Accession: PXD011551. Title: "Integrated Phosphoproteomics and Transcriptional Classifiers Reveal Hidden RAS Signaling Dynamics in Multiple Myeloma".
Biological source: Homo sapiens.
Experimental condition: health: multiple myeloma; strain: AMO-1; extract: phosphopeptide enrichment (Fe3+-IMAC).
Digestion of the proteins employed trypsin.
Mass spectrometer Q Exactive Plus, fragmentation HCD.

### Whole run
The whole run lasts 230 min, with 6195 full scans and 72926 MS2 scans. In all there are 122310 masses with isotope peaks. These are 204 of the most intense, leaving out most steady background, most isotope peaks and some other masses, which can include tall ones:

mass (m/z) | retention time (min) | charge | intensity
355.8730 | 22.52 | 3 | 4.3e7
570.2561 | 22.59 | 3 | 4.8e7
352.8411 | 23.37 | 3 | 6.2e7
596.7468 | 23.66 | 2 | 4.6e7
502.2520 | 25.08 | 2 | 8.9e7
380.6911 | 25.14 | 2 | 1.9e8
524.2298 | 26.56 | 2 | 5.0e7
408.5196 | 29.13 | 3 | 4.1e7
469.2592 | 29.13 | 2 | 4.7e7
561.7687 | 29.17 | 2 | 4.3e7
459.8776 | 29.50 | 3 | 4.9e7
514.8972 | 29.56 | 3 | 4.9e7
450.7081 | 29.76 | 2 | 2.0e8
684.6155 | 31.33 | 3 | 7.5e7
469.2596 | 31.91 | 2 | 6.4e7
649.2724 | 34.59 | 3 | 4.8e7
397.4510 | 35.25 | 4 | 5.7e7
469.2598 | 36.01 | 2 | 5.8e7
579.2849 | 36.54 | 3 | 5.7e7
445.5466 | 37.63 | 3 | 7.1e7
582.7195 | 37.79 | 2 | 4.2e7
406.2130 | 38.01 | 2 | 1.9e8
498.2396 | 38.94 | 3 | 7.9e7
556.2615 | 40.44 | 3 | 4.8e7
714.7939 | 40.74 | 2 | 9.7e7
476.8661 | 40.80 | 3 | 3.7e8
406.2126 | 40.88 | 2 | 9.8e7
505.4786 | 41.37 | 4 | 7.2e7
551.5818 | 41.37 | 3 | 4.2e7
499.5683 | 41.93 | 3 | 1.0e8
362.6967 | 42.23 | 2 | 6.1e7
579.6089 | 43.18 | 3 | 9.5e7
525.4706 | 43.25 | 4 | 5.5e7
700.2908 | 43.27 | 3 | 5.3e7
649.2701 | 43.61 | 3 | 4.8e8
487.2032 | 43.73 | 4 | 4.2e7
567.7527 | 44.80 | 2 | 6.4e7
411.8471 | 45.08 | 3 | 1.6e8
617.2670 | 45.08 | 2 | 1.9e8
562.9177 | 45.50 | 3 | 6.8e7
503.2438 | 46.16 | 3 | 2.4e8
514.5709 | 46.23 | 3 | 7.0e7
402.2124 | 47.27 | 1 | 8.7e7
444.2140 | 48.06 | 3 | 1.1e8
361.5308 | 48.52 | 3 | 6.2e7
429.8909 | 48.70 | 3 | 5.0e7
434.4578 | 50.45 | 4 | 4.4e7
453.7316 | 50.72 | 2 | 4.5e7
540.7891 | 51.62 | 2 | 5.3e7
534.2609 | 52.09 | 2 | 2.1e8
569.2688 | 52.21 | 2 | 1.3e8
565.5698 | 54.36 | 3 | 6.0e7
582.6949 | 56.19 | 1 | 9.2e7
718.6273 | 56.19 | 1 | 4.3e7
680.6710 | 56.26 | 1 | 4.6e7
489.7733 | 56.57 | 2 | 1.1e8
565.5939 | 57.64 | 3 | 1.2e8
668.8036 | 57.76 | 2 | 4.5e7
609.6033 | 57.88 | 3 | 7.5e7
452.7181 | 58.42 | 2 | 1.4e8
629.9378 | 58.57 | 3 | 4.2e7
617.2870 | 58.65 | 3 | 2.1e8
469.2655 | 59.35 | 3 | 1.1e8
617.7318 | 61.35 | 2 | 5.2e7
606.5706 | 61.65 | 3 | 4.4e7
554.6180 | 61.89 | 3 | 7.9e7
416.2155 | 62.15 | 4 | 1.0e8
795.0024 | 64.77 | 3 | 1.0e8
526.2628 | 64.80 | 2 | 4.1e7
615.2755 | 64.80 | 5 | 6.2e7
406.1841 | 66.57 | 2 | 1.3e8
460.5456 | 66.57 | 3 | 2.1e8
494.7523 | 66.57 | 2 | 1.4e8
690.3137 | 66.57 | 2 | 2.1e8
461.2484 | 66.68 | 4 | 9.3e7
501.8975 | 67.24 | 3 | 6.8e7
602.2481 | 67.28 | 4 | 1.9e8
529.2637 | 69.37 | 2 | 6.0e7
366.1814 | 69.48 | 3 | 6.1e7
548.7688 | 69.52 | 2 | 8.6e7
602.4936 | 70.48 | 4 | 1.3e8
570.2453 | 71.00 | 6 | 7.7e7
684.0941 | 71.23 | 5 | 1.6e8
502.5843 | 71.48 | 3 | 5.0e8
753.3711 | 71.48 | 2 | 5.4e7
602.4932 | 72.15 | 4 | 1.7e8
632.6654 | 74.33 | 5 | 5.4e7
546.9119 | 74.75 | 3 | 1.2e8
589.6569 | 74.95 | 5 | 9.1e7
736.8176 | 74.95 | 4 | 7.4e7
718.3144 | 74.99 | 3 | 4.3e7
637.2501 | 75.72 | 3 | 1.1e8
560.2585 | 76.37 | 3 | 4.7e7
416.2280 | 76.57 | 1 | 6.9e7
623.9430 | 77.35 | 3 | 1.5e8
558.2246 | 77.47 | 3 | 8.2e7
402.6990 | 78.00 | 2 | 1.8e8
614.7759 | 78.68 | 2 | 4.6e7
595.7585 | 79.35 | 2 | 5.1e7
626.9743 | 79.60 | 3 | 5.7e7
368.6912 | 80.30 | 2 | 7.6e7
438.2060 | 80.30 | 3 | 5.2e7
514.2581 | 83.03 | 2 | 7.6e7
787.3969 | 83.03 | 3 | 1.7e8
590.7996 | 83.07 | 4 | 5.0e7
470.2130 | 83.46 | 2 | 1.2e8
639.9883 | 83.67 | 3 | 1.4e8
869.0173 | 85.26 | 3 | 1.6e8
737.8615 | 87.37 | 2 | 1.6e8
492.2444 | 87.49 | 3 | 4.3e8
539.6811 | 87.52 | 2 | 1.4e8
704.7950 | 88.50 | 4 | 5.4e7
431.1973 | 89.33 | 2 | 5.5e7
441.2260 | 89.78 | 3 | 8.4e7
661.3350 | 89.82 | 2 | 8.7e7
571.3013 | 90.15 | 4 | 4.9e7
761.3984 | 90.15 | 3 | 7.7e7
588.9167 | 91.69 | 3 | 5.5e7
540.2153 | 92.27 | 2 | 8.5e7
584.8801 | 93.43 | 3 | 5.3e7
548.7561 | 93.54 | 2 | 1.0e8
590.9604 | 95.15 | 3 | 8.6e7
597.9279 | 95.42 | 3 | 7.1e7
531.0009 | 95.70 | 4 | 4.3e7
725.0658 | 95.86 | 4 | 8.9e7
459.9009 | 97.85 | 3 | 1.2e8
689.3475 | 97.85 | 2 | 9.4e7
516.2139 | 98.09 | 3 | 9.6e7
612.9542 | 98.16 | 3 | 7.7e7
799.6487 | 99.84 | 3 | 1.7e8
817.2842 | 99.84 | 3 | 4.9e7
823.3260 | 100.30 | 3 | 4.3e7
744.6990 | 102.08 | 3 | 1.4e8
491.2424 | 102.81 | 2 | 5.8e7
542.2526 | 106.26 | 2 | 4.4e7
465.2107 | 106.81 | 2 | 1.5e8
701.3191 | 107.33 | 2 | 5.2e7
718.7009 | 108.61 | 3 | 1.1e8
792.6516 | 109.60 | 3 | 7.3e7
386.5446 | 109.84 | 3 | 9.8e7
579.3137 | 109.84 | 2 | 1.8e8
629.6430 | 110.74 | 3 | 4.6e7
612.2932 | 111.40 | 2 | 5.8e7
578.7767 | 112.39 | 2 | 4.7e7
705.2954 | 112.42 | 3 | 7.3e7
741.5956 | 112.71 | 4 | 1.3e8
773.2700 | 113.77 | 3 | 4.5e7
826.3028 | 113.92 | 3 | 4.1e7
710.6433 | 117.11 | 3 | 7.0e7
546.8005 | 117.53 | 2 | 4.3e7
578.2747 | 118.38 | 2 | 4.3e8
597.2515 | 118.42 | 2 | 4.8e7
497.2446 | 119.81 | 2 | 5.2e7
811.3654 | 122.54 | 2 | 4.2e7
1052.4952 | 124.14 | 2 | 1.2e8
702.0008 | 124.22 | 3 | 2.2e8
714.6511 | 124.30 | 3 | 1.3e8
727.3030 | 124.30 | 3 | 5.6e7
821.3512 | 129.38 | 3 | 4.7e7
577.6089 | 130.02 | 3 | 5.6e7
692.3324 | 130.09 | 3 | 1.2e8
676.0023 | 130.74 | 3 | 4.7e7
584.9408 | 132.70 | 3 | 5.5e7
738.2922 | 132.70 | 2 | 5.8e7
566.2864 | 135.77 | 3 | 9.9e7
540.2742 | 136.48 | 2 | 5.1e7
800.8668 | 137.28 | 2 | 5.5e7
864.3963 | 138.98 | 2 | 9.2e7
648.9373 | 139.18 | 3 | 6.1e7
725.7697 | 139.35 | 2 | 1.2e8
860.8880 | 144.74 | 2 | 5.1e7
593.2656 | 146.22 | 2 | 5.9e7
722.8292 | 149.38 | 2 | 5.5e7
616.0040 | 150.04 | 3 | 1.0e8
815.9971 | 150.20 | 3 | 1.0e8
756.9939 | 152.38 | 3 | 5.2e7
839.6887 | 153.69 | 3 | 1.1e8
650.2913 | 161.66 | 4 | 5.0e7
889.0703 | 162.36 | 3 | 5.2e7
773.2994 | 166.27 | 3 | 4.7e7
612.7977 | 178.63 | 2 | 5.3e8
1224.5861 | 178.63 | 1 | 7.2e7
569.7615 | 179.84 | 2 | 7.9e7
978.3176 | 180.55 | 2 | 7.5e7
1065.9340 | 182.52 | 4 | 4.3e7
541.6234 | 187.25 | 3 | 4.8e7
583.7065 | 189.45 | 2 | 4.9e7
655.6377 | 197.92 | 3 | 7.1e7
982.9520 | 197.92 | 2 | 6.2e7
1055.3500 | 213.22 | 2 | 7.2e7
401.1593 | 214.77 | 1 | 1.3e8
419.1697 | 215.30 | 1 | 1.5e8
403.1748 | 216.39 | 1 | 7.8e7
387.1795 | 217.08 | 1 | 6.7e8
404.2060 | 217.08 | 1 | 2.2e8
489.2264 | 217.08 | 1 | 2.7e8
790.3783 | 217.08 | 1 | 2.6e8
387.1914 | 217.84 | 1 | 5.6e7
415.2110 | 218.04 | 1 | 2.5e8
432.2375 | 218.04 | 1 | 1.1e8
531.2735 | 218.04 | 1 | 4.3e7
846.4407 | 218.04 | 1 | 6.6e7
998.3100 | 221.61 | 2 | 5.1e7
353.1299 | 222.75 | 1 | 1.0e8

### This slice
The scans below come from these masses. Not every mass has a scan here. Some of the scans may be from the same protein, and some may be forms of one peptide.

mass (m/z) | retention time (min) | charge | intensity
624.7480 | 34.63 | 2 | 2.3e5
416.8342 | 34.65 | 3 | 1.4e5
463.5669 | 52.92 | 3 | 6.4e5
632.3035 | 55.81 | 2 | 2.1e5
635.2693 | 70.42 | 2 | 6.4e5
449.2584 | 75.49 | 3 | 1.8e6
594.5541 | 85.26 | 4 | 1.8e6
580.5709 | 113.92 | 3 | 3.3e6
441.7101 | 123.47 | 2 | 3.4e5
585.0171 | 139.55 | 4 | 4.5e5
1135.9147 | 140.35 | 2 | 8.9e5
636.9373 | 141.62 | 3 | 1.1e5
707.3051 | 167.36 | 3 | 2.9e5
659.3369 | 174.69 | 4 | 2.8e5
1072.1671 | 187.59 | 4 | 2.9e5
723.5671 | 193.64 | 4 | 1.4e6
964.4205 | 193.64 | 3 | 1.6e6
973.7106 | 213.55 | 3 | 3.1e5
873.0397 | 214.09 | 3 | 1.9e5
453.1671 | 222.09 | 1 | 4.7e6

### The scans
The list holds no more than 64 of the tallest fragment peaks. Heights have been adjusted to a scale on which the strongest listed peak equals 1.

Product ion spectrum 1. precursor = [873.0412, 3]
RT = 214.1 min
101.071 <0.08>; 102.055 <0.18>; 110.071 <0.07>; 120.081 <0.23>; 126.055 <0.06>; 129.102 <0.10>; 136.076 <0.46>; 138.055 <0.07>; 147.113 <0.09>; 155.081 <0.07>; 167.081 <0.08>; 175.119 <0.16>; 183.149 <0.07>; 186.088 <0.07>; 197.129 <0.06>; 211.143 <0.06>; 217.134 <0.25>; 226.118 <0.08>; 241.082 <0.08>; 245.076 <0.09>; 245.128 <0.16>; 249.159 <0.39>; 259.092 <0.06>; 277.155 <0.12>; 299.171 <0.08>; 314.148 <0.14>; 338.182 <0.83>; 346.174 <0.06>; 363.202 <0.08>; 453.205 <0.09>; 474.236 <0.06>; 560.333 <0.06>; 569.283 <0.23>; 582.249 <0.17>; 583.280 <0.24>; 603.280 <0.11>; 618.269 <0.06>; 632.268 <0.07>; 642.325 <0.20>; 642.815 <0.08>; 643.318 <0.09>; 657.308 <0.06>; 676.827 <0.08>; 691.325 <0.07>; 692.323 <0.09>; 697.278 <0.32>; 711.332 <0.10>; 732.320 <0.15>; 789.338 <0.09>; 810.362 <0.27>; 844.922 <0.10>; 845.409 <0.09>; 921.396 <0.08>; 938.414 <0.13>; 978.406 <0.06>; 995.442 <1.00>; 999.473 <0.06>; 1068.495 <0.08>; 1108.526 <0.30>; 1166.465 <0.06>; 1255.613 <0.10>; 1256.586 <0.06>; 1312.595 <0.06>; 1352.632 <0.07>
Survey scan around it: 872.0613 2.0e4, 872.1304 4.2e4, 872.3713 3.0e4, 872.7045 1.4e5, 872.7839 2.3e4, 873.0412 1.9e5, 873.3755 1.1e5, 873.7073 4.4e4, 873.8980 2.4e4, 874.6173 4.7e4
Call: YIS[Phospho]QEEGPLS[Phospho]PFLGQLDEDYR isolated at M+1
Posterior probability: 0.99
Source protein: Zinc finger protein 318 (ZNF318, Q5VUA4)
Annotated peaks: 995.442 is y8; 338.182 is y2; 136.076 is imm Y; 249.159 is a2; 697.278 is y5; 1108.526 is y9; 810.362 is y6; 217.134 is internal PF-CO; 120.081 is imm F; 102.055 is imm E; 582.249 is y4; 175.119 is y1; 245.128 is internal PF; 732.320 is b6-H3PO4; 938.414 is y7; 277.155 is b2; 603.280 is b5-H3PO4; 711.332 is y12-H3PO4^2+; 844.922 is y15-H3PO4^2+; 245.076 is internal DE; 453.205 is y3; 789.338 is b7-H3PO4; 101.071 is imm Q; 299.171 is internal LGQ; 241.082 is internal EE-H2O; 921.396 is y7-NH3; 676.827 is y11^2+; 186.088 is internal GQ; 155.081 is internal GP; 183.149 is internal PL-CO; 259.092 is internal EE; 346.174 is b3-H3PO4; 474.236 is b4-H3PO4; 999.473 is b9-H3PO4; 978.406 is y8-NH3; 211.143 is internal PL; 1166.465 is b10-H3PO4

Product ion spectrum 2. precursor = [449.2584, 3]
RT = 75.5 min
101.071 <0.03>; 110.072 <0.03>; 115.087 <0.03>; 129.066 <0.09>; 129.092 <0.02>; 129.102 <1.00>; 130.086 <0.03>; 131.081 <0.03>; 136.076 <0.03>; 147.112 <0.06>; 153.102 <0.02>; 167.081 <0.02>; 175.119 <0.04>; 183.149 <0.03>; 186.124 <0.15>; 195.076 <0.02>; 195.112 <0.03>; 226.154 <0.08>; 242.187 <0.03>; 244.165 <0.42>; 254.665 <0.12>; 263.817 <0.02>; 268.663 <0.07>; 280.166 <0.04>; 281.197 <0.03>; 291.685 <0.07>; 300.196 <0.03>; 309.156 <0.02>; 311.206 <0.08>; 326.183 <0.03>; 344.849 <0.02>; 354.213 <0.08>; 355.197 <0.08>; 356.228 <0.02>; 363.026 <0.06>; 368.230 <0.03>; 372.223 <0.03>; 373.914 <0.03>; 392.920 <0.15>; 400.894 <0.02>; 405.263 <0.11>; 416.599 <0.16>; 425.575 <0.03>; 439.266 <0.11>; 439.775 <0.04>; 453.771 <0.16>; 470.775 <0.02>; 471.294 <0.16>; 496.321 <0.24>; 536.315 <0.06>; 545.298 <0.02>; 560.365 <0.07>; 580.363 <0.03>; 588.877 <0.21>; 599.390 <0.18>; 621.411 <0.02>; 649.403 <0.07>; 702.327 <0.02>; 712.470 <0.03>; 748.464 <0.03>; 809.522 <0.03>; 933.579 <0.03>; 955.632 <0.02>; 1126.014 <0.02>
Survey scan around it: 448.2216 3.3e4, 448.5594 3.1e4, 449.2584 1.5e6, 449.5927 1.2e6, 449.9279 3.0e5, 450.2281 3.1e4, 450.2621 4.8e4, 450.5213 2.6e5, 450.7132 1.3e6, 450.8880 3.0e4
Call: AGKLS[Phospho]PLKVQPK
Posterior probability: 0.99
Source protein: Iron-responsive element-binding protein 2 (IREB2, P48200)
Annotated peaks: 129.102 is y1-H2O; 244.165 is y2; 496.321 is y9-H3PO4^2+; 588.877 is y11-H3PO4^2+; 599.390 is y5; 416.599 is precursor-H3PO4^3+; 471.294 is y4; 186.124 is internal GK; 405.263 is y7^2+; 439.266 is b5-H3PO4; 129.066 is b2; 226.154 is y2-H2O; 355.197 is y3-NH3; 354.213 is y3-H2O; 649.403 is b7-H3PO4; 268.663 is b6-H3PO4^2+; 291.685 is y5-NH3^2+; 560.365 is y10-H3PO4^2+; 147.112 is y1; 536.315 is b6-H3PO4; 439.775 is y8-H3PO4^2+; 809.522 is y7; 101.071 is a2; 242.187 is internal KL; 712.470 is y6; 130.086 is y1-NH3; 425.575 is y11^3+; 372.223 is y3; 300.196 is y5^2+; 356.228 is internal KVQ; 545.298 is y9^2+

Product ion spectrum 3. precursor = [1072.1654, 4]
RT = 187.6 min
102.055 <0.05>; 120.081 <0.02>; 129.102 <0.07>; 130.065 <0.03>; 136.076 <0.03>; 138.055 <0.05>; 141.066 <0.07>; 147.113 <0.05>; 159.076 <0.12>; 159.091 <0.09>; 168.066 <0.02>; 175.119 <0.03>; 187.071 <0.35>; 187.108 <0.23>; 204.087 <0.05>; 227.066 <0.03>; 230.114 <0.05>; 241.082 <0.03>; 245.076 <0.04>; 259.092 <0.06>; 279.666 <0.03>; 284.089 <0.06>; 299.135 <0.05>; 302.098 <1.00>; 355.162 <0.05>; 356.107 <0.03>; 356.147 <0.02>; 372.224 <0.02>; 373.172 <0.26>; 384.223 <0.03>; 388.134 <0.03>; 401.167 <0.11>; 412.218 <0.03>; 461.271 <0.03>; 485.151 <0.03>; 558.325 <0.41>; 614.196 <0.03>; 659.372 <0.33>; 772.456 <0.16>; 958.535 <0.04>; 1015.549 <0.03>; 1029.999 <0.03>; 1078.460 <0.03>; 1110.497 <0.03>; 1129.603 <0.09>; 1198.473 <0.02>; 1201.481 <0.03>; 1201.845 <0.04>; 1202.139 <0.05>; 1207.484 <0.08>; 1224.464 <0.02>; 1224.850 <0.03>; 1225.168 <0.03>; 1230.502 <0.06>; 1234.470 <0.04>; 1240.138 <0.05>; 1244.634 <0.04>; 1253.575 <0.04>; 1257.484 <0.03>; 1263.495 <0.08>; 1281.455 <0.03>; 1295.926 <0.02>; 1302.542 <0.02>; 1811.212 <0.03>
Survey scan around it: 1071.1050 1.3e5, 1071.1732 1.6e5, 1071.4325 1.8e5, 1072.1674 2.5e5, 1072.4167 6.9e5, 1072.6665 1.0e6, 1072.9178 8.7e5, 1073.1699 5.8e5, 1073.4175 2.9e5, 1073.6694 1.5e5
Call: GEDVPS[Phospho]EEEEEEENGFEDRKDDS[Phospho]DDDGGGWITPSNIK
Posterior probability: 0.90
Source protein: RNA-binding protein NOB1 (NOB1, Q9ULX3)
Annotated peaks: 302.098 is b3; 558.325 is y5; 187.071 is b2; 659.372 is y6; 373.172 is a4; 772.456 is y7; 159.076 is a2; 401.167 is b4; 159.091 is imm W; 1129.603 is y11; 1263.495 is y32^3+; 129.102 is y1-H2O; 284.089 is b3-H2O; 259.092 is internal EE; 299.135 is internal PSN; 102.055 is imm E; 147.113 is y1; 1244.634 is y12; 245.076 is internal ED; 958.535 is y8; 1253.575 is y23-H3PO4^2+; 227.066 is internal ED-H2O; 241.082 is internal EE-H2O; 412.218 is internal PSNI; 461.271 is y4; 1078.460 is y19^2+; 388.134 is internal EEE; 279.666 is y5^2+; 1015.549 is y9; 1811.212 is y31^2+; 1302.542 is y23^2+; 120.081 is imm F

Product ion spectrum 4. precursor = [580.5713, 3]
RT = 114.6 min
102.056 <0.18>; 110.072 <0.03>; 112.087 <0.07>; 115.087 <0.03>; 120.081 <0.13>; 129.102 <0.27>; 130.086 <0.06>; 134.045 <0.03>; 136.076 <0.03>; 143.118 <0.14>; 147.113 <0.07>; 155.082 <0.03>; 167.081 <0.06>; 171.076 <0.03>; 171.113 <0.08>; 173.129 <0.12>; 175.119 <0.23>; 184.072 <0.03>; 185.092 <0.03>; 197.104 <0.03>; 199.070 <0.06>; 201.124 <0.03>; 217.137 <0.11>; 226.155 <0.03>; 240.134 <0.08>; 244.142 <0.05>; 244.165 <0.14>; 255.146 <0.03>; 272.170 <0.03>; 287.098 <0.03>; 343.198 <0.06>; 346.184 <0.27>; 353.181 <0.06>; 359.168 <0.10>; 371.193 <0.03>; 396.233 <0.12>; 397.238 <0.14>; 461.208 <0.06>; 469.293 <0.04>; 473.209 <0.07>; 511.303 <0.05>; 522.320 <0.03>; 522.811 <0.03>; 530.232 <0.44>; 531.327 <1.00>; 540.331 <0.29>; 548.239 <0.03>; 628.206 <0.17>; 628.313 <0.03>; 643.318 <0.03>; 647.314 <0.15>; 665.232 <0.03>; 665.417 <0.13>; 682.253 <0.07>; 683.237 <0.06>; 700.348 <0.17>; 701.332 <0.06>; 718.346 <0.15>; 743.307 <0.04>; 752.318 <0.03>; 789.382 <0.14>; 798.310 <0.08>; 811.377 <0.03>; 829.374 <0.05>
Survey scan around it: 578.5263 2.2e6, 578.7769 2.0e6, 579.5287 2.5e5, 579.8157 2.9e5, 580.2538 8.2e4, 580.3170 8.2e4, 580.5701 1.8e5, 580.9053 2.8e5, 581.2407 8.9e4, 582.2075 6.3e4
Call: GGGGGQDNGLEGLGNDS[Phospho]R
Posterior probability: 0.90
Source protein: U1 small nuclear ribonucleoprotein 70 kDa (SNRNP70, P08621)
Annotated peaks: 530.232 is y5-H3PO4; 175.119 is y1; 102.056 is imm E; 628.206 is y5; 700.348 is y7-H3PO4; 359.168 is y3-H3PO4; 798.310 is y7; 682.253 is b9-H2O; 473.209 is y4-H3PO4; 112.087 is imm R-NH3; 683.237 is b9-NH3; 829.374 is y8-H3PO4; 244.142 is y2-H3PO4; 643.318 is y6-H3PO4; 287.098 is internal DNG

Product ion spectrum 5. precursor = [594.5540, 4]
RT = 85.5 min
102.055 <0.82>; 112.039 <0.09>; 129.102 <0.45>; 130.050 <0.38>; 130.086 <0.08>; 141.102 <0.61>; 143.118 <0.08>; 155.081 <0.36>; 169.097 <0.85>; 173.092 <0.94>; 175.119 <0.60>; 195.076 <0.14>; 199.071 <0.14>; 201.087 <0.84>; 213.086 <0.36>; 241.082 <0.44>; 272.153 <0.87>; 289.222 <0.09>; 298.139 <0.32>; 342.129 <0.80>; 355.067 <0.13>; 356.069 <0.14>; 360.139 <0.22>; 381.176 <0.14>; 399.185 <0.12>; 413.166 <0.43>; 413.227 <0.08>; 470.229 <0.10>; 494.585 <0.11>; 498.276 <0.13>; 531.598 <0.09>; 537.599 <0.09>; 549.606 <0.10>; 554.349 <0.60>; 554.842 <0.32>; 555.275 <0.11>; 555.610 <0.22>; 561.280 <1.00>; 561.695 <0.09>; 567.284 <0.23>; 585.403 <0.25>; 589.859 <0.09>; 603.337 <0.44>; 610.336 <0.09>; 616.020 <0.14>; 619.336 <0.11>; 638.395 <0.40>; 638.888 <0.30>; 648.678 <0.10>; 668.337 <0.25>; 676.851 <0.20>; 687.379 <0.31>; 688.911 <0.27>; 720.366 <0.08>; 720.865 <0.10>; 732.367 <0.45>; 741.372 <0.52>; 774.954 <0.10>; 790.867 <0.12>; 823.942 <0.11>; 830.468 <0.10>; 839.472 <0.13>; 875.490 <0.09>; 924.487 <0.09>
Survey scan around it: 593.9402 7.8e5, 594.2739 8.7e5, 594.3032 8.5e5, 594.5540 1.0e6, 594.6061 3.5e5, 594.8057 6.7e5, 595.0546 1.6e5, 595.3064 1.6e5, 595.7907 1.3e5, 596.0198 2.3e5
Call: unassigned

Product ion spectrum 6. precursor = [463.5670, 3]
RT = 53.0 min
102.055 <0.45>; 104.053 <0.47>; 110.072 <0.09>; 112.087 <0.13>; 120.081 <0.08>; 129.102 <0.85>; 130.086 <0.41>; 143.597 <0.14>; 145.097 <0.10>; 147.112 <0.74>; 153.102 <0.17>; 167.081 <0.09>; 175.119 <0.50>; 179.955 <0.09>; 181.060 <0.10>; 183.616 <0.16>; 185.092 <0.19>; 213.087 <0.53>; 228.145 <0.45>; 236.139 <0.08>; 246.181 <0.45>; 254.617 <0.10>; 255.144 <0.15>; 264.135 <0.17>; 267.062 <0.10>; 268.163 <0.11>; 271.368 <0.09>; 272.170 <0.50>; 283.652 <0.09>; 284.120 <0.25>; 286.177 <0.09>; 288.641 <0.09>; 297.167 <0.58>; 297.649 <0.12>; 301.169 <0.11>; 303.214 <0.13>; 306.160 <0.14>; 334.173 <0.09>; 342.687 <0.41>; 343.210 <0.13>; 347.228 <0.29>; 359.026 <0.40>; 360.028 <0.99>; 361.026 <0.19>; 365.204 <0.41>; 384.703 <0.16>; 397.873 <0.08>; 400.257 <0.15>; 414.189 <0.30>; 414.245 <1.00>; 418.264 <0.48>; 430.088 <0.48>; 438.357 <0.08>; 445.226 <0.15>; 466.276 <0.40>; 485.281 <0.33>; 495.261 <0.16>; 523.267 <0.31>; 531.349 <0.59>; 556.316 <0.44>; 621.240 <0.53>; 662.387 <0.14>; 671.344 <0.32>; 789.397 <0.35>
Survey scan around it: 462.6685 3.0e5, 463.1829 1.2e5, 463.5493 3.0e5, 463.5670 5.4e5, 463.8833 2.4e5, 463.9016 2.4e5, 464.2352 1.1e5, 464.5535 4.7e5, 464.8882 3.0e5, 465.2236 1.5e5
Call: KKES[Phospho]SSMLATVK
Posterior probability: 0.45
Also possible: KKESS[Phospho]SMLATVK (prob. 0.30); KKESSS[Phospho]MLATVK (prob. 0.25)
Source protein: Protein ITPRID2 (ITPRID2, P28290)
Annotated peaks (first sequence): 129.102 is b2^2+; 147.112 is y1; 531.349 is y5; 418.264 is y4; 104.053 is imm M; 102.055 is imm E; 246.181 is y2; 130.086 is y1-NH3; 523.267 is b10-H3PO4^2+; 347.228 is y3; 400.257 is y4-H2O; 662.387 is y6; 268.163 is internal LAT-H2O; 286.177 is internal LAT

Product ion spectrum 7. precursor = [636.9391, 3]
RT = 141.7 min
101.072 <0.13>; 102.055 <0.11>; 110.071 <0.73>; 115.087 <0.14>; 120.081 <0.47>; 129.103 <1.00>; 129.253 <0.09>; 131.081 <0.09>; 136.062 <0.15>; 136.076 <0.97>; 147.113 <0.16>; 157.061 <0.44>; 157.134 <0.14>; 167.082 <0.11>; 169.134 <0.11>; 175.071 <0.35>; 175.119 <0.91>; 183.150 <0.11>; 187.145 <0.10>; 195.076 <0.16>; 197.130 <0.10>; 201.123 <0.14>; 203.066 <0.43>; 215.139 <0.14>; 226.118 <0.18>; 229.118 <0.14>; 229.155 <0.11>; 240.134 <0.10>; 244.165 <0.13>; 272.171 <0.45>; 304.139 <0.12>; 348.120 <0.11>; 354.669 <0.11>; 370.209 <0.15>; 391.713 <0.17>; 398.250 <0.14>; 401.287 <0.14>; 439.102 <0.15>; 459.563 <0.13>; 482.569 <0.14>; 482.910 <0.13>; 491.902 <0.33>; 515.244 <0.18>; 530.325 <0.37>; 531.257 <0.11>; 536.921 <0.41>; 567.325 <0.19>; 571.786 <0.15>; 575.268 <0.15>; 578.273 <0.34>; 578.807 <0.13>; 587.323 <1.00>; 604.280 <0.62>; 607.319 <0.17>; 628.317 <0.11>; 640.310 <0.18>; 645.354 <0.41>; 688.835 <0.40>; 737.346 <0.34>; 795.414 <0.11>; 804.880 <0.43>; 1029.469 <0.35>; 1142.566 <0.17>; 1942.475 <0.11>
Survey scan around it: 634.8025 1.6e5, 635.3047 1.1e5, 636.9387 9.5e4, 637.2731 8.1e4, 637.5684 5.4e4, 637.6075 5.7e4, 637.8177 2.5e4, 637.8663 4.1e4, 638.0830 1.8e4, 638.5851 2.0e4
Call: SDYS[Phospho]PHISC[Carbamidomethyl]HDELLR
Posterior probability: 0.99
Source protein: Zinc finger protein 318 (ZNF318, Q5VUA4)
Annotated peaks: 136.076 is imm Y; 175.119 is y1; 110.071 is imm H; 604.280 is precursor-H3PO4^3+; 804.880 is y13-H3PO4^2+; 203.066 is b2; 645.354 is y5; 688.835 is y11^2+; 530.325 is y4; 175.071 is a2; 1029.469 is y8; 515.244 is y8^2+; 640.310 is y10^2+; 391.713 is y6^2+; 1142.566 is y9; 571.786 is y9^2+; 401.287 is y3; 201.123 is internal IS; 348.120 is b3-H2O; 102.055 is imm E

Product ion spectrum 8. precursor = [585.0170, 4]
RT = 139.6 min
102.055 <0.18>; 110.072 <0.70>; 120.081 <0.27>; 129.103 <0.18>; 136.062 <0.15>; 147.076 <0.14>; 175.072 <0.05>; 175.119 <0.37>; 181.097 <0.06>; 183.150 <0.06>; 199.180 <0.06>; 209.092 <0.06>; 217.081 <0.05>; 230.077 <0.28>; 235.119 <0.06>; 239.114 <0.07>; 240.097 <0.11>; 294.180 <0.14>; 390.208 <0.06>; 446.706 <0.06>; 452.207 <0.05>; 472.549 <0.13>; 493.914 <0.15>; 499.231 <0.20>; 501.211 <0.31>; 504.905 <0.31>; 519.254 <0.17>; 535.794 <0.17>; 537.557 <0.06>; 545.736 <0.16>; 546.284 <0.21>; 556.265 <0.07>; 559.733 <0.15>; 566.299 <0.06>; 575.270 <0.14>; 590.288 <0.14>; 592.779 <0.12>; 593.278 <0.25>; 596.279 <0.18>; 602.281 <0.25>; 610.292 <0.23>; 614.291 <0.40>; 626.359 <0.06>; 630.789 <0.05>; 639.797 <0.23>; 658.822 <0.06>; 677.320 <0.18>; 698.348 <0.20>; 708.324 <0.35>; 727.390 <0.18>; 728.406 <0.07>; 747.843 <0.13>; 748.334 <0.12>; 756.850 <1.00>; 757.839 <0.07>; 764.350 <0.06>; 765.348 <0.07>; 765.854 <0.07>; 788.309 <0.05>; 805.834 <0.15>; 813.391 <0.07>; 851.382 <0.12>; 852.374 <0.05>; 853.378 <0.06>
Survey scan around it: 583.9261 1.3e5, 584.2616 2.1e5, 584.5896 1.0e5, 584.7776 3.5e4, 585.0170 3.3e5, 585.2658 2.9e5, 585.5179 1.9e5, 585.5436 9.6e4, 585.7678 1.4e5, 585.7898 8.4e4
Call: HTDFLLPHERAS[Phospho]QDGSGFSR
Posterior probability: 0.98
Source protein: Zinc finger protein 318 (ZNF318, Q5VUA4)
Annotated peaks: 756.850 is y14-H3PO4^2+; 110.072 is imm H; 614.291 is b5; 175.119 is y1; 708.324 is y13-H3PO4^2+; 501.211 is b4; 120.081 is imm F; 610.292 is y6; 639.797 is y12-H3PO4^2+; 596.279 is b5-H2O; 102.055 is imm E; 805.834 is y14^2+; 575.270 is y11-H3PO4^2+; 239.114 is b2; 813.391 is y15-H3PO4^2+; 853.378 is y8; 235.119 is internal PH; 537.557 is y14^3+; 217.081 is internal TD

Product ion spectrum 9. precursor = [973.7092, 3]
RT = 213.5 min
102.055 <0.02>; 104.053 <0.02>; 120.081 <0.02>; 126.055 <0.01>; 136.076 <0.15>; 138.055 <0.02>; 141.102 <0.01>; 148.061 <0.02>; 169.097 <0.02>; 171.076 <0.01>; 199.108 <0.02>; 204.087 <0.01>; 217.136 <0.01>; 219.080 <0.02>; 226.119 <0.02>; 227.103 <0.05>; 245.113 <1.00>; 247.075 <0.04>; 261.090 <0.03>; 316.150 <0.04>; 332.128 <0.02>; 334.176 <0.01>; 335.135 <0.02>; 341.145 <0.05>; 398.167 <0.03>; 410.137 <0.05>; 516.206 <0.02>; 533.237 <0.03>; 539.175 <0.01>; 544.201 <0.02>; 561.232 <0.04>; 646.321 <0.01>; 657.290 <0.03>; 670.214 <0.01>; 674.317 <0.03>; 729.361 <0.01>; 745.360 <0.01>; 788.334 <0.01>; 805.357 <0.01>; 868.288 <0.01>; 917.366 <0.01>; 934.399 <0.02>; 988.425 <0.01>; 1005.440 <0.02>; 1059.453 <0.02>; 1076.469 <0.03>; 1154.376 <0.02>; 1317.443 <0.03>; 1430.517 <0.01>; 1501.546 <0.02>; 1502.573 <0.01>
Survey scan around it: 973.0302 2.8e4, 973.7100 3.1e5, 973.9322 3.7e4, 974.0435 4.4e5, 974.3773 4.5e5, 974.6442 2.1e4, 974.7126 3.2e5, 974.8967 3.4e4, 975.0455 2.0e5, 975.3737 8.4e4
Call: DMYMES[Phospho]EGGDGYLAPENGYLMEAAPE
Posterior probability: 0.85
Source protein: U1 small nuclear ribonucleoprotein 70 kDa (SNRNP70, P08621)
Annotated peaks: 245.113 is y2; 136.076 is imm Y; 227.103 is y2-H2O; 410.137 is b3; 341.145 is internal PEN; 247.075 is b2; 561.232 is internal PENGY; 316.150 is y3; 261.090 is internal ME; 398.167 is internal PENG; 1317.443 is b12-H3PO4; 674.317 is internal PENGYL; 1076.469 is y10-H2O; 332.128 is internal MEA; 1154.376 is b11-H3PO4; 148.061 is y1; 169.097 is internal AP; 219.080 is a2; 335.135 is internal NGY; 104.053 is imm M; 102.055 is imm E; 141.102 is internal AP-CO; 334.176 is internal GYL; 868.288 is b7-H3PO4; 1430.517 is b13-H3PO4

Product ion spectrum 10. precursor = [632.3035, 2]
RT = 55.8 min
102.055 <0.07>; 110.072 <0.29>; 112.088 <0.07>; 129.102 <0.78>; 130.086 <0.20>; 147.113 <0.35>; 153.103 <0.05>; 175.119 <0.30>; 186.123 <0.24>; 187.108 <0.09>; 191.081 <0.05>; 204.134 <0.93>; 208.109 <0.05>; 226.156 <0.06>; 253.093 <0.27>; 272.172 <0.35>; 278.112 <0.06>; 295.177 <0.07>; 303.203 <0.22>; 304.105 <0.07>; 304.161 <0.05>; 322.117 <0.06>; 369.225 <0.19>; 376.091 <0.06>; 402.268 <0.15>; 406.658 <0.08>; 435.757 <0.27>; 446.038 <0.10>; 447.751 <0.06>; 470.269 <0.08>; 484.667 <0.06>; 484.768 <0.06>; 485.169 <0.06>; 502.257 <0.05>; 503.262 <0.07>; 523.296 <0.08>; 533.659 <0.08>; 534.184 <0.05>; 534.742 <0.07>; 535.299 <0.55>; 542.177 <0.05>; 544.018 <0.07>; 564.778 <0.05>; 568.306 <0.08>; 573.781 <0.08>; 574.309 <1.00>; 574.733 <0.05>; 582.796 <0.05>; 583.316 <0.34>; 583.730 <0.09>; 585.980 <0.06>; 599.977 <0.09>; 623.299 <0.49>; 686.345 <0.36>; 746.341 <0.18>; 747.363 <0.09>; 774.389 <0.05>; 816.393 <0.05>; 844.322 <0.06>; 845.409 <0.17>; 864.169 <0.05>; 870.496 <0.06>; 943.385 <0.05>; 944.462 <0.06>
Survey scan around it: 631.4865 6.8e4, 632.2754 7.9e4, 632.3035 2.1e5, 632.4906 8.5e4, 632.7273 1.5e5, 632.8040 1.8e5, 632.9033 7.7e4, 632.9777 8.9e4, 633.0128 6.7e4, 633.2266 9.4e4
Call: EPS[Phospho]PKQDVVGK
Posterior probability: 0.99
Source protein: MYND-type zinc finger-containing chromatin reader ZMYND8 (ZMYND8, Q9ULU4)
Annotated peaks: 204.134 is y2; 129.102 is y1-H2O; 623.299 is precursor-H2O^2+; 147.113 is y1; 583.316 is precursor-H3PO4^2+; 435.757 is y8^2+; 186.123 is y2-H2O; 303.203 is y3; 130.086 is y1-NH3; 402.268 is y4; 187.108 is y2-NH3; 470.269 is y9-H3PO4^2+; 568.306 is internal PKQDV; 102.055 is a1; 844.322 is b7-H2O; 870.496 is y8; 376.091 is b3-H2O; 943.385 is b8-H2O

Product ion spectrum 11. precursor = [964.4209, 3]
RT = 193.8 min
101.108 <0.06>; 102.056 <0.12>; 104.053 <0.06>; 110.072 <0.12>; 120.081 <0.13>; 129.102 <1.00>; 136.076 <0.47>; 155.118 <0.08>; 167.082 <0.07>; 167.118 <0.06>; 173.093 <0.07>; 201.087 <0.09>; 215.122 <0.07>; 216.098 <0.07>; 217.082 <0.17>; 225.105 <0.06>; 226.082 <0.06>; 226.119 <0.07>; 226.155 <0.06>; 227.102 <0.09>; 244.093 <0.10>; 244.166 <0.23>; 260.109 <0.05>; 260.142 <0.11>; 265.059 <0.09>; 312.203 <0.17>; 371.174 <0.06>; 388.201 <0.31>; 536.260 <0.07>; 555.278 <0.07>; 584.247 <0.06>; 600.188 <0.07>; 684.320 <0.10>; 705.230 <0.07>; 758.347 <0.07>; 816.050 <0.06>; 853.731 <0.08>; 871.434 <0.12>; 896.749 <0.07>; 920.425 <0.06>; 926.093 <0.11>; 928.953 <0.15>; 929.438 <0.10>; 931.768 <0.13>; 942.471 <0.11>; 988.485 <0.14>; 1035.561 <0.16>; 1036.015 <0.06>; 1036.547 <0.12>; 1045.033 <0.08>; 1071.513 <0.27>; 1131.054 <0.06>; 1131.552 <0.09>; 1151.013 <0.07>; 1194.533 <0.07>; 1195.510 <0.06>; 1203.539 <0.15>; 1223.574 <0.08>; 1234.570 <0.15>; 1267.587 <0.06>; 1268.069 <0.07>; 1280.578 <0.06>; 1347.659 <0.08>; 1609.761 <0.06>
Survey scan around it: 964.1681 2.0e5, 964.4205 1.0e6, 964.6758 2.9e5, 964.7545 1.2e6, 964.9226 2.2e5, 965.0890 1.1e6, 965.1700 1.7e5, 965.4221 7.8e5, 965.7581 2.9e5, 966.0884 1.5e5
Call: KMGAPESGLAEYLFDKHTLGDS[Phospho]DNES
Posterior probability: 0.85
Source protein: Ferritin heavy chain (FTH1, P02794)
Annotated peaks: 136.076 is imm Y; 388.201 is b4; 1071.513 is b11; 217.082 is y2-H2O; 1234.570 is b12; 1203.539 is y22-H3PO4^2+; 928.953 is b17-H2O^2+; 988.485 is b18^2+; 120.081 is imm F; 931.768 is precursor-H3PO4^3+; 871.434 is b9; 110.072 is imm H; 102.056 is imm E; 260.142 is b2; 942.471 is b10; 244.093 is internal NE; 929.438 is b17-NH3^2+; 227.102 is internal PE; 1131.552 is b21^2+ M+1; 201.087 is internal AE; 1347.659 is b13; 1045.033 is b19^2+; 758.347 is b8; 536.260 is b11^2+; 226.119 is internal GAP; 555.278 is internal PESGLA; 705.230 is y7-H3PO4; 216.098 is internal NE-CO; 173.093 is internal AE-CO; 104.053 is imm M; 371.174 is b4-NH3; 1036.015 is b19-H2O^2+; 101.108 is a1; 1609.761 is b15; 1267.587 is y24-H3PO4^2+; 1131.054 is b21^2+; 226.082 is internal NE-H2O

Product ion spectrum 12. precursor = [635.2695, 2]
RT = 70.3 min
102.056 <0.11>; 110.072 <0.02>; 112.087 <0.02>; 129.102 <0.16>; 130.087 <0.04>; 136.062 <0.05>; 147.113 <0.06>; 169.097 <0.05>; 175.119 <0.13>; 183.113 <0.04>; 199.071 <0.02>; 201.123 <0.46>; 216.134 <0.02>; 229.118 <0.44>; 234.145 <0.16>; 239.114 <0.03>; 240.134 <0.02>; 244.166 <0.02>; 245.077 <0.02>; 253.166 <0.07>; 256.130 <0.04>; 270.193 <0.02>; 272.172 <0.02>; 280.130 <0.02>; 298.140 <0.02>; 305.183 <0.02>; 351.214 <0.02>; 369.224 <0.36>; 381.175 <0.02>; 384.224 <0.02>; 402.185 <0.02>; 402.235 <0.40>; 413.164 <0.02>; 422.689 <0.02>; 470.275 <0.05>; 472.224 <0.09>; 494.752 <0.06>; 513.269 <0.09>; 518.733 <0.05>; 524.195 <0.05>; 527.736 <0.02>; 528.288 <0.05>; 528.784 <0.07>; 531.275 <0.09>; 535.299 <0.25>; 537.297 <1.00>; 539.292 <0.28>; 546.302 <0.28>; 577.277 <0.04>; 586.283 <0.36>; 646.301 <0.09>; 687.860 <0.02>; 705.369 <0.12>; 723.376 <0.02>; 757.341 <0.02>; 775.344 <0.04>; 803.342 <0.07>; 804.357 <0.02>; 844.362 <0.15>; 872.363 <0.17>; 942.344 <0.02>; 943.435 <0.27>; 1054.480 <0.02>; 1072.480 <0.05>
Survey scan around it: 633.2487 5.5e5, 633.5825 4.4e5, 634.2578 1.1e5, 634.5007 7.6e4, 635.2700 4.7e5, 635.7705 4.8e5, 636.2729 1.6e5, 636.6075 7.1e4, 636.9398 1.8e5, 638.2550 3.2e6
Call: VEVS[Phospho]EDEPASK
Posterior probability: 0.99
Source protein: Surfeit locus protein 6 (SURF6, O75683)
Annotated peaks: 201.123 is a2; 229.118 is b2; 402.235 is y4; 586.283 is precursor-H3PO4^2+; 943.435 is y9-H3PO4; 129.102 is y1-H2O; 234.145 is y2; 844.362 is y8-H3PO4; 102.056 is imm E; 646.301 is y6; 531.275 is y5; 472.224 is y9-H3PO4^2+; 513.269 is y5-H2O; 147.113 is y1; 1072.480 is y10-H3PO4; 169.097 is internal PA; 775.344 is y7; 256.130 is internal PAS; 130.087 is y1-NH3; 305.183 is y3; 942.344 is y8; 298.140 is internal EPA; 245.077 is internal ED; 216.134 is y2-H2O; 757.341 is y7-H2O; 280.130 is internal EPA-H2O; 413.164 is internal DEPA; 422.689 is y8-H3PO4^2+; 384.224 is y4-H2O

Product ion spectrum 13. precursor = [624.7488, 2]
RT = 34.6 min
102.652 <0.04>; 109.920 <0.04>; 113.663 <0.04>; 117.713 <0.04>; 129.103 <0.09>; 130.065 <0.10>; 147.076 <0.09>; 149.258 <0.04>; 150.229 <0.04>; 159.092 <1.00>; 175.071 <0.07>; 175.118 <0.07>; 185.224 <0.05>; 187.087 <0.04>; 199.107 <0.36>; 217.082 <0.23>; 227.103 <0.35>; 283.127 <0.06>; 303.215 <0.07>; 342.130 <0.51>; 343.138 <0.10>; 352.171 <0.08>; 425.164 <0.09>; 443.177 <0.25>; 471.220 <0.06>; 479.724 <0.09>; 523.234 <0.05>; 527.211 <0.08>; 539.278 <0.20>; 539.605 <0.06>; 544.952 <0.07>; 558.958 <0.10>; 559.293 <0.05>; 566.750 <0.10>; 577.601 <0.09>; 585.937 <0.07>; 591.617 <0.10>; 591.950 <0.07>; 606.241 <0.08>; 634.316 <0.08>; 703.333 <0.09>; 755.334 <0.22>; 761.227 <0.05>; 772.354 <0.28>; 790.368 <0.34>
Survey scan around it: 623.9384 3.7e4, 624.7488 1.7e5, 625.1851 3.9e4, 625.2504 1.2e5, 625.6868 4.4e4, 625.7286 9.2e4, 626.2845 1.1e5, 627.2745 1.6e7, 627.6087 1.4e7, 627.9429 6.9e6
Call: SSWSS[Phospho]SDEKR
Posterior probability: 0.90
Source protein: MYND-type zinc finger-containing chromatin reader ZMYND8 (ZMYND8, Q9ULU4)
Annotated peaks: 159.092 is imm W; 790.368 is y7-H3PO4; 343.138 is b3-H2O; 147.076 is a2; 703.333 is y6-H3PO4; 352.171 is y6-H3PO4^2+; 634.316 is y5; 175.118 is y1; 175.071 is b2; 303.215 is y2

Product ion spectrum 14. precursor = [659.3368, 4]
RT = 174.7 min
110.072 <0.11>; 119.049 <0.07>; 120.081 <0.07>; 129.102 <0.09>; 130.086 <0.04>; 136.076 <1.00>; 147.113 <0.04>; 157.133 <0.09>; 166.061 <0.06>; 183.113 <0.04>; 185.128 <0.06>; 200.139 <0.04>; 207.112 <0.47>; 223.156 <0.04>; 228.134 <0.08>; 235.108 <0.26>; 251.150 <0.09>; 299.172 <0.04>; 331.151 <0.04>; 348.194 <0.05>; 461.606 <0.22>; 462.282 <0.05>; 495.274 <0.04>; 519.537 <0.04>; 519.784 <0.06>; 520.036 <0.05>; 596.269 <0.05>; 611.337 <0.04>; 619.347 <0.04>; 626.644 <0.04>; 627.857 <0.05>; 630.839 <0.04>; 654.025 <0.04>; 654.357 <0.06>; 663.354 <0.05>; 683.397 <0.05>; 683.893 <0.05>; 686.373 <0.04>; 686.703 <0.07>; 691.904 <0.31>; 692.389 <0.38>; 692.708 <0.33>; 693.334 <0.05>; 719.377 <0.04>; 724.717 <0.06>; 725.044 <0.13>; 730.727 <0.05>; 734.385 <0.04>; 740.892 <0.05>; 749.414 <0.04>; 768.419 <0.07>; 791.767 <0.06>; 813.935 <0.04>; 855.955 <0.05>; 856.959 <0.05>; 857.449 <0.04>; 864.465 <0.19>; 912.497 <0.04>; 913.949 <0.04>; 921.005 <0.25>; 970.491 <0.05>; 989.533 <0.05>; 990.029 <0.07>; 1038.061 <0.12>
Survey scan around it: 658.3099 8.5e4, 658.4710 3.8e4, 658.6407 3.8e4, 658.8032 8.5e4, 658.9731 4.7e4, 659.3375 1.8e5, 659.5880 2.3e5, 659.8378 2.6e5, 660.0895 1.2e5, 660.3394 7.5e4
Call: YAINPHLTEDQRFPQLRLS[Phospho]QK
Posterior probability: 0.99
Source protein: RNA-binding protein NOB1 (NOB1, Q9ULX3)
Annotated peaks: 136.076 is imm Y; 207.112 is a2; 691.904 is y11-H3PO4^2+; 235.108 is b2; 921.005 is y15-H3PO4^2+; 864.465 is y14-H3PO4^2+; 725.044 is y17^3+; 1038.061 is y17-H3PO4^2+; 110.072 is imm H; 251.150 is internal HL; 129.102 is y1-H2O; 157.133 is internal AI-CO; 228.134 is internal IN; 120.081 is imm F; 990.029 is y16-H3PO4^2+ M+1; 185.128 is internal AI; 348.194 is b3; 989.533 is y16-H3PO4^2+; 693.334 is y5-H2O; 740.892 is y11^2+; 200.139 is internal IN-CO; 223.156 is internal HL-CO; 299.172 is internal AIN; 749.414 is y12-H3PO4^2+; 147.113 is y1; 813.935 is y13-H3PO4^2+; 130.086 is y1-NH3

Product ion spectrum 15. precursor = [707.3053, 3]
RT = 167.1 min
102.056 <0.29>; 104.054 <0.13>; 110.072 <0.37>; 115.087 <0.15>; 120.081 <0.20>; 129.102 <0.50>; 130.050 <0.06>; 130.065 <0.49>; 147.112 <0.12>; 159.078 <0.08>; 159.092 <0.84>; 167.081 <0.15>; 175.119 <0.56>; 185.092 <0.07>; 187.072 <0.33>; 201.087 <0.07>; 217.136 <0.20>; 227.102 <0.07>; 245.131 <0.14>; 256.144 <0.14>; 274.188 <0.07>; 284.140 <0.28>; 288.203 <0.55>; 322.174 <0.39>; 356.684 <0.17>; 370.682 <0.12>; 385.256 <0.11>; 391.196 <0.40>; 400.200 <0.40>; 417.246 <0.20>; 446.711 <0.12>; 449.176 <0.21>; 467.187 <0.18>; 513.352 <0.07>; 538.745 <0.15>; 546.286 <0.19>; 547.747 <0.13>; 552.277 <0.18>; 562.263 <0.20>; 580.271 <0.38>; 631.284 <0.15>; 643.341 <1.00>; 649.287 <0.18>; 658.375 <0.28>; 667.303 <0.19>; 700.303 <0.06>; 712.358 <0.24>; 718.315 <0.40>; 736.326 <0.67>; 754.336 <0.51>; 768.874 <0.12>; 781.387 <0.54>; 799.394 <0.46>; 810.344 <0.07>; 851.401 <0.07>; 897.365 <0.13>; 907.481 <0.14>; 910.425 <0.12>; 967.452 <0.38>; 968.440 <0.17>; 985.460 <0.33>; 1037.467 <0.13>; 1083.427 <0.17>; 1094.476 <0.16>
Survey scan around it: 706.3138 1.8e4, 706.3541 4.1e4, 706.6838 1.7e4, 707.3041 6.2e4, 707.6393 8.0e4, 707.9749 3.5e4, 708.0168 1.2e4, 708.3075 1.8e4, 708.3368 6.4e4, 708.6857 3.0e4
Call: EAEHLSSPWGESS[Phospho]PEELR
Posterior probability: 0.99
Source protein: GATOR2 complex protein WDR59 (WDR59, Q6PJI9)
Annotated peaks: 643.341 is y5; 159.092 is imm W; 736.326 is b7-H2O; 175.119 is y1; 288.203 is y2; 754.336 is b7; 799.394 is y7-H3PO4; 400.200 is y7-H3PO4^2+; 322.174 is y5^2+; 580.271 is b5; 110.072 is imm H; 187.072 is internal GE; 985.460 is y9-H3PO4; 102.056 is a1; 284.140 is internal PW; 712.358 is y6-H3PO4; 449.176 is b4-H2O; 562.263 is b5-H2O; 417.246 is y3; 667.303 is b6; 546.286 is y4; 649.287 is b6-H2O; 552.277 is a5; 467.187 is b4; 356.684 is y6-H3PO4^2+; 1083.427 is y9; 1094.476 is b10; 167.081 is internal SP-H2O; 538.745 is b10-H2O^2+; 256.144 is internal PW-CO; 897.365 is y7; 547.747 is b10^2+; 1037.467 is b9; 159.078 is internal GE-CO; 810.344 is y6; 227.102 is internal PE; 201.087 is b2; 185.092 is internal SP

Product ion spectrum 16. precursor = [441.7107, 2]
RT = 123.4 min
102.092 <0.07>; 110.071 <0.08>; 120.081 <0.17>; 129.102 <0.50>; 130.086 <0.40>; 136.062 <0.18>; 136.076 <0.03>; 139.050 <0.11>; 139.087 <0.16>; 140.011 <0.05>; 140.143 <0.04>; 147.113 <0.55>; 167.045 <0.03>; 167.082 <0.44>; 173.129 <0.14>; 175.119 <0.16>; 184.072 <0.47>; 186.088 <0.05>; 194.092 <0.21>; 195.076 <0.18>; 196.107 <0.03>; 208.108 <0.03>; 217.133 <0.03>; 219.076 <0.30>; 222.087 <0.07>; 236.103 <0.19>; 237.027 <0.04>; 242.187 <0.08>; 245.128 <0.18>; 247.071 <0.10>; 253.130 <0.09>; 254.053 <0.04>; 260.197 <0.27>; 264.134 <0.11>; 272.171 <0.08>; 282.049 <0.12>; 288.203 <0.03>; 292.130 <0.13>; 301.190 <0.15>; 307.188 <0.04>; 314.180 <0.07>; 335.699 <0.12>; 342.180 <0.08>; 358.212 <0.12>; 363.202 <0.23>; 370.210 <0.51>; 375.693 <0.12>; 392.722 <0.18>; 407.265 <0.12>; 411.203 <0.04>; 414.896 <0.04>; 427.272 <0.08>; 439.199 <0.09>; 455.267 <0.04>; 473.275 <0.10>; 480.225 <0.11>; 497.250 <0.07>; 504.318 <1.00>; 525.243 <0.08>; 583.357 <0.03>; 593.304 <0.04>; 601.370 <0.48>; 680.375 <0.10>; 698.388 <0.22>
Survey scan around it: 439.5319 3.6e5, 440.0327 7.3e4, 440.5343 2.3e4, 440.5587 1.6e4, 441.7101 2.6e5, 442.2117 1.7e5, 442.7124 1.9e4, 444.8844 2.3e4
Call: NS[Phospho]PPFLK
Posterior probability: 0.99
Source protein: Zinc finger protein 318 (ZNF318, Q5VUA4)
Annotated peaks: 504.318 is y4; 147.113 is y1; 129.102 is y1-H2O; 601.370 is y5; 184.072 is b2-H3PO4; 130.086 is y1-NH3; 260.197 is y2; 245.128 is internal PF; 392.722 is precursor-H3PO4^2+; 120.081 is imm F; 301.190 is y5^2+; 282.049 is b2; 335.699 is y6-H3PO4^2+; 358.212 is internal PFL; 407.265 is y3; 525.243 is b5-H3PO4; 342.180 is internal PPF; 242.187 is y2-H2O; 254.053 is a2; 455.267 is internal PPFL; 217.133 is internal PF-CO

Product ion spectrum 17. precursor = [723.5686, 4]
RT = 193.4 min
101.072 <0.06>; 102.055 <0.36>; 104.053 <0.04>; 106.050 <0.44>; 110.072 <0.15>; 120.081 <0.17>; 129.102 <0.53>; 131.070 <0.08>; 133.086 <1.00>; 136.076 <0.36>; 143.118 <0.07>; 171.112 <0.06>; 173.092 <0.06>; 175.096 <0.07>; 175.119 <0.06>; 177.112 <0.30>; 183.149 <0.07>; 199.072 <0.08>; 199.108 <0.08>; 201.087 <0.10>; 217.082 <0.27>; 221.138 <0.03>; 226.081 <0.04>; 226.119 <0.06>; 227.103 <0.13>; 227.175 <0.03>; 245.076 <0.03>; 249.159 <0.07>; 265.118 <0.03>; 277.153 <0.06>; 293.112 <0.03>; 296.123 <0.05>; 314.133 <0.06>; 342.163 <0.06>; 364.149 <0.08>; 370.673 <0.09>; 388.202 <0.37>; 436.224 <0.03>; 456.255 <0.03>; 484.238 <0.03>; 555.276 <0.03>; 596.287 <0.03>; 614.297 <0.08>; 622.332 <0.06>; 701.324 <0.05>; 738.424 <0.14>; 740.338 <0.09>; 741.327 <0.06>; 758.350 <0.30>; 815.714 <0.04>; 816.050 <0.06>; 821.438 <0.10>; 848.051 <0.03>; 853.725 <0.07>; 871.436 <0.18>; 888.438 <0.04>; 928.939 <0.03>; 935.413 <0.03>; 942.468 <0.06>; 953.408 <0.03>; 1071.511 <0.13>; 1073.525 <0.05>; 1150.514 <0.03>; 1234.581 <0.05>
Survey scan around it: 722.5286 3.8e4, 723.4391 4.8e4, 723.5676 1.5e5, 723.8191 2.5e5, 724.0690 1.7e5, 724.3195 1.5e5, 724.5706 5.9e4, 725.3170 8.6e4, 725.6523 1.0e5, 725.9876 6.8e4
The same neutral mass as scan 11, in a different charge state and at about the same time. Shared peaks include scan 11's b4, b8, b9, b10, b11 and b12.
Call: KMGAPESGLAEYLFDKHTLGDS[Phospho]DNES
Posterior probability: 0.70
Also possible: KMGAPESGLAEYLFDKHT[Phospho]LGDSDNES (prob. 0.10); KMGAPESGLAEYLFDKHTLGDSDNES[Phospho] (prob. 0.05)
Source protein: Ferritin heavy chain (FTH1, P02794)
Annotated peaks (first sequence): 106.050 is y1; 388.202 is b4; 102.055 is imm E; 136.076 is imm Y; 758.350 is b8; 217.082 is y2-H2O; 871.436 is b9; 120.081 is imm F; 110.072 is imm H; 227.103 is internal PE; 1071.511 is b11; 201.087 is internal AE; 740.338 is b8-H2O; 370.673 is b8-H2O^2+; 614.297 is b6; 364.149 is internal AEY; 199.108 is internal PE-CO; 143.118 is internal GL-CO; 249.159 is internal YL-CO; 314.133 is internal PES; 741.327 is b8-NH3; 173.092 is internal AE-CO; 942.468 is b10; 226.119 is internal GAP; 171.112 is internal GL; 342.163 is b7-H2O^2+; 277.153 is internal YL; 701.324 is b7; 296.123 is internal PES-H2O; 1073.525 is b20^2+; 1234.581 is b12; 104.053 is imm M; 265.118 is internal EY-CO; 555.276 is internal PESGLA; 436.224 is b9^2+; 293.112 is internal EY; 484.238 is internal PESGL; 928.939 is b17-H2O^2+; 596.287 is b6-H2O

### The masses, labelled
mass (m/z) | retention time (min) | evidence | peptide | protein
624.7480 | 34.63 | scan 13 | SSWSS[Phospho]SDEKR | ZMYND8
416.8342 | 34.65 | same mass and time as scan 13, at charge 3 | SSWSS[Phospho]SDEKR | ZMYND8
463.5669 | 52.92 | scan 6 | KKES[Phospho]SSMLATVK (site uncertain) | ITPRID2
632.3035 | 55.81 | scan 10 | EPS[Phospho]PKQDVVGK | ZMYND8
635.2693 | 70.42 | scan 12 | VEVS[Phospho]EDEPASK | SURF6
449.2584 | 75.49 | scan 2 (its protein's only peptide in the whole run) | AGKLS[Phospho]PLKVQPK | IREB2 (rests on one peptide)
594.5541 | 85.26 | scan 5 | unlabelled | -
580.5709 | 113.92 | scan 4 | GGGGGQDNGLEGLGNDS[Phospho]R | SNRNP70
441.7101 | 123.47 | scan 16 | NS[Phospho]PPFLK | ZNF318
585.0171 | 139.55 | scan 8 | HTDFLLPHERAS[Phospho]QDGSGFSR | ZNF318
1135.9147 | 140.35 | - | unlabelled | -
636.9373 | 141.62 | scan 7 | SDYS[Phospho]PHISC[Carbamidomethyl]HDELLR | ZNF318
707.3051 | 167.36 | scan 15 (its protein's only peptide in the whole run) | EAEHLSSPWGESS[Phospho]PEELR | WDR59 (rests on one peptide)
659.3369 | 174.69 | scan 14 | YAINPHLTEDQRFPQLRLS[Phospho]QK | NOB1
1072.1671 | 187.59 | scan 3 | GEDVPS[Phospho]EEEEEEENGFEDRKDDS[Phospho]DDDGGGWITPSNIK | NOB1
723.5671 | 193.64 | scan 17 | KMGAPESGLAEYLFDKHTLGDS[Phospho]DNES (site uncertain) | FTH1
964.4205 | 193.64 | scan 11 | KMGAPESGLAEYLFDKHTLGDS[Phospho]DNES | FTH1
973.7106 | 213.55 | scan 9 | DMYMES[Phospho]EGGDGYLAPENGYLMEAAPE | SNRNP70
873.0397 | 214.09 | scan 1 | YIS[Phospho]QEEGPLS[Phospho]PFLGQLDEDYR isolated at M+1 | ZNF318
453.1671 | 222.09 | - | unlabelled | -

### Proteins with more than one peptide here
- Scans 1, 7, 8 and 16: 4 peptides of Zinc finger protein 318 (ZNF318, Q5VUA4). These scans cover residues 205-225, 234-248, 490-509 and 708-714 of its 2279 residues.
- Scans 3 and 14: 2 peptides of RNA-binding protein NOB1 (NOB1, Q9ULX3). These scans cover residues 179-215 and 334-354 of its 412 residues.
- Scans 4 and 9: 2 peptides of U1 small nuclear ribonucleoprotein 70 kDa (SNRNP70, P08621). These scans cover residues 394-437 of its 437 residues.
- Scans 10 and 13: 2 peptides of MYND-type zinc finger-containing chromatin reader ZMYND8 (ZMYND8, Q9ULU4). These scans cover residues 735-745 and 1149-1158 of its 1186 residues.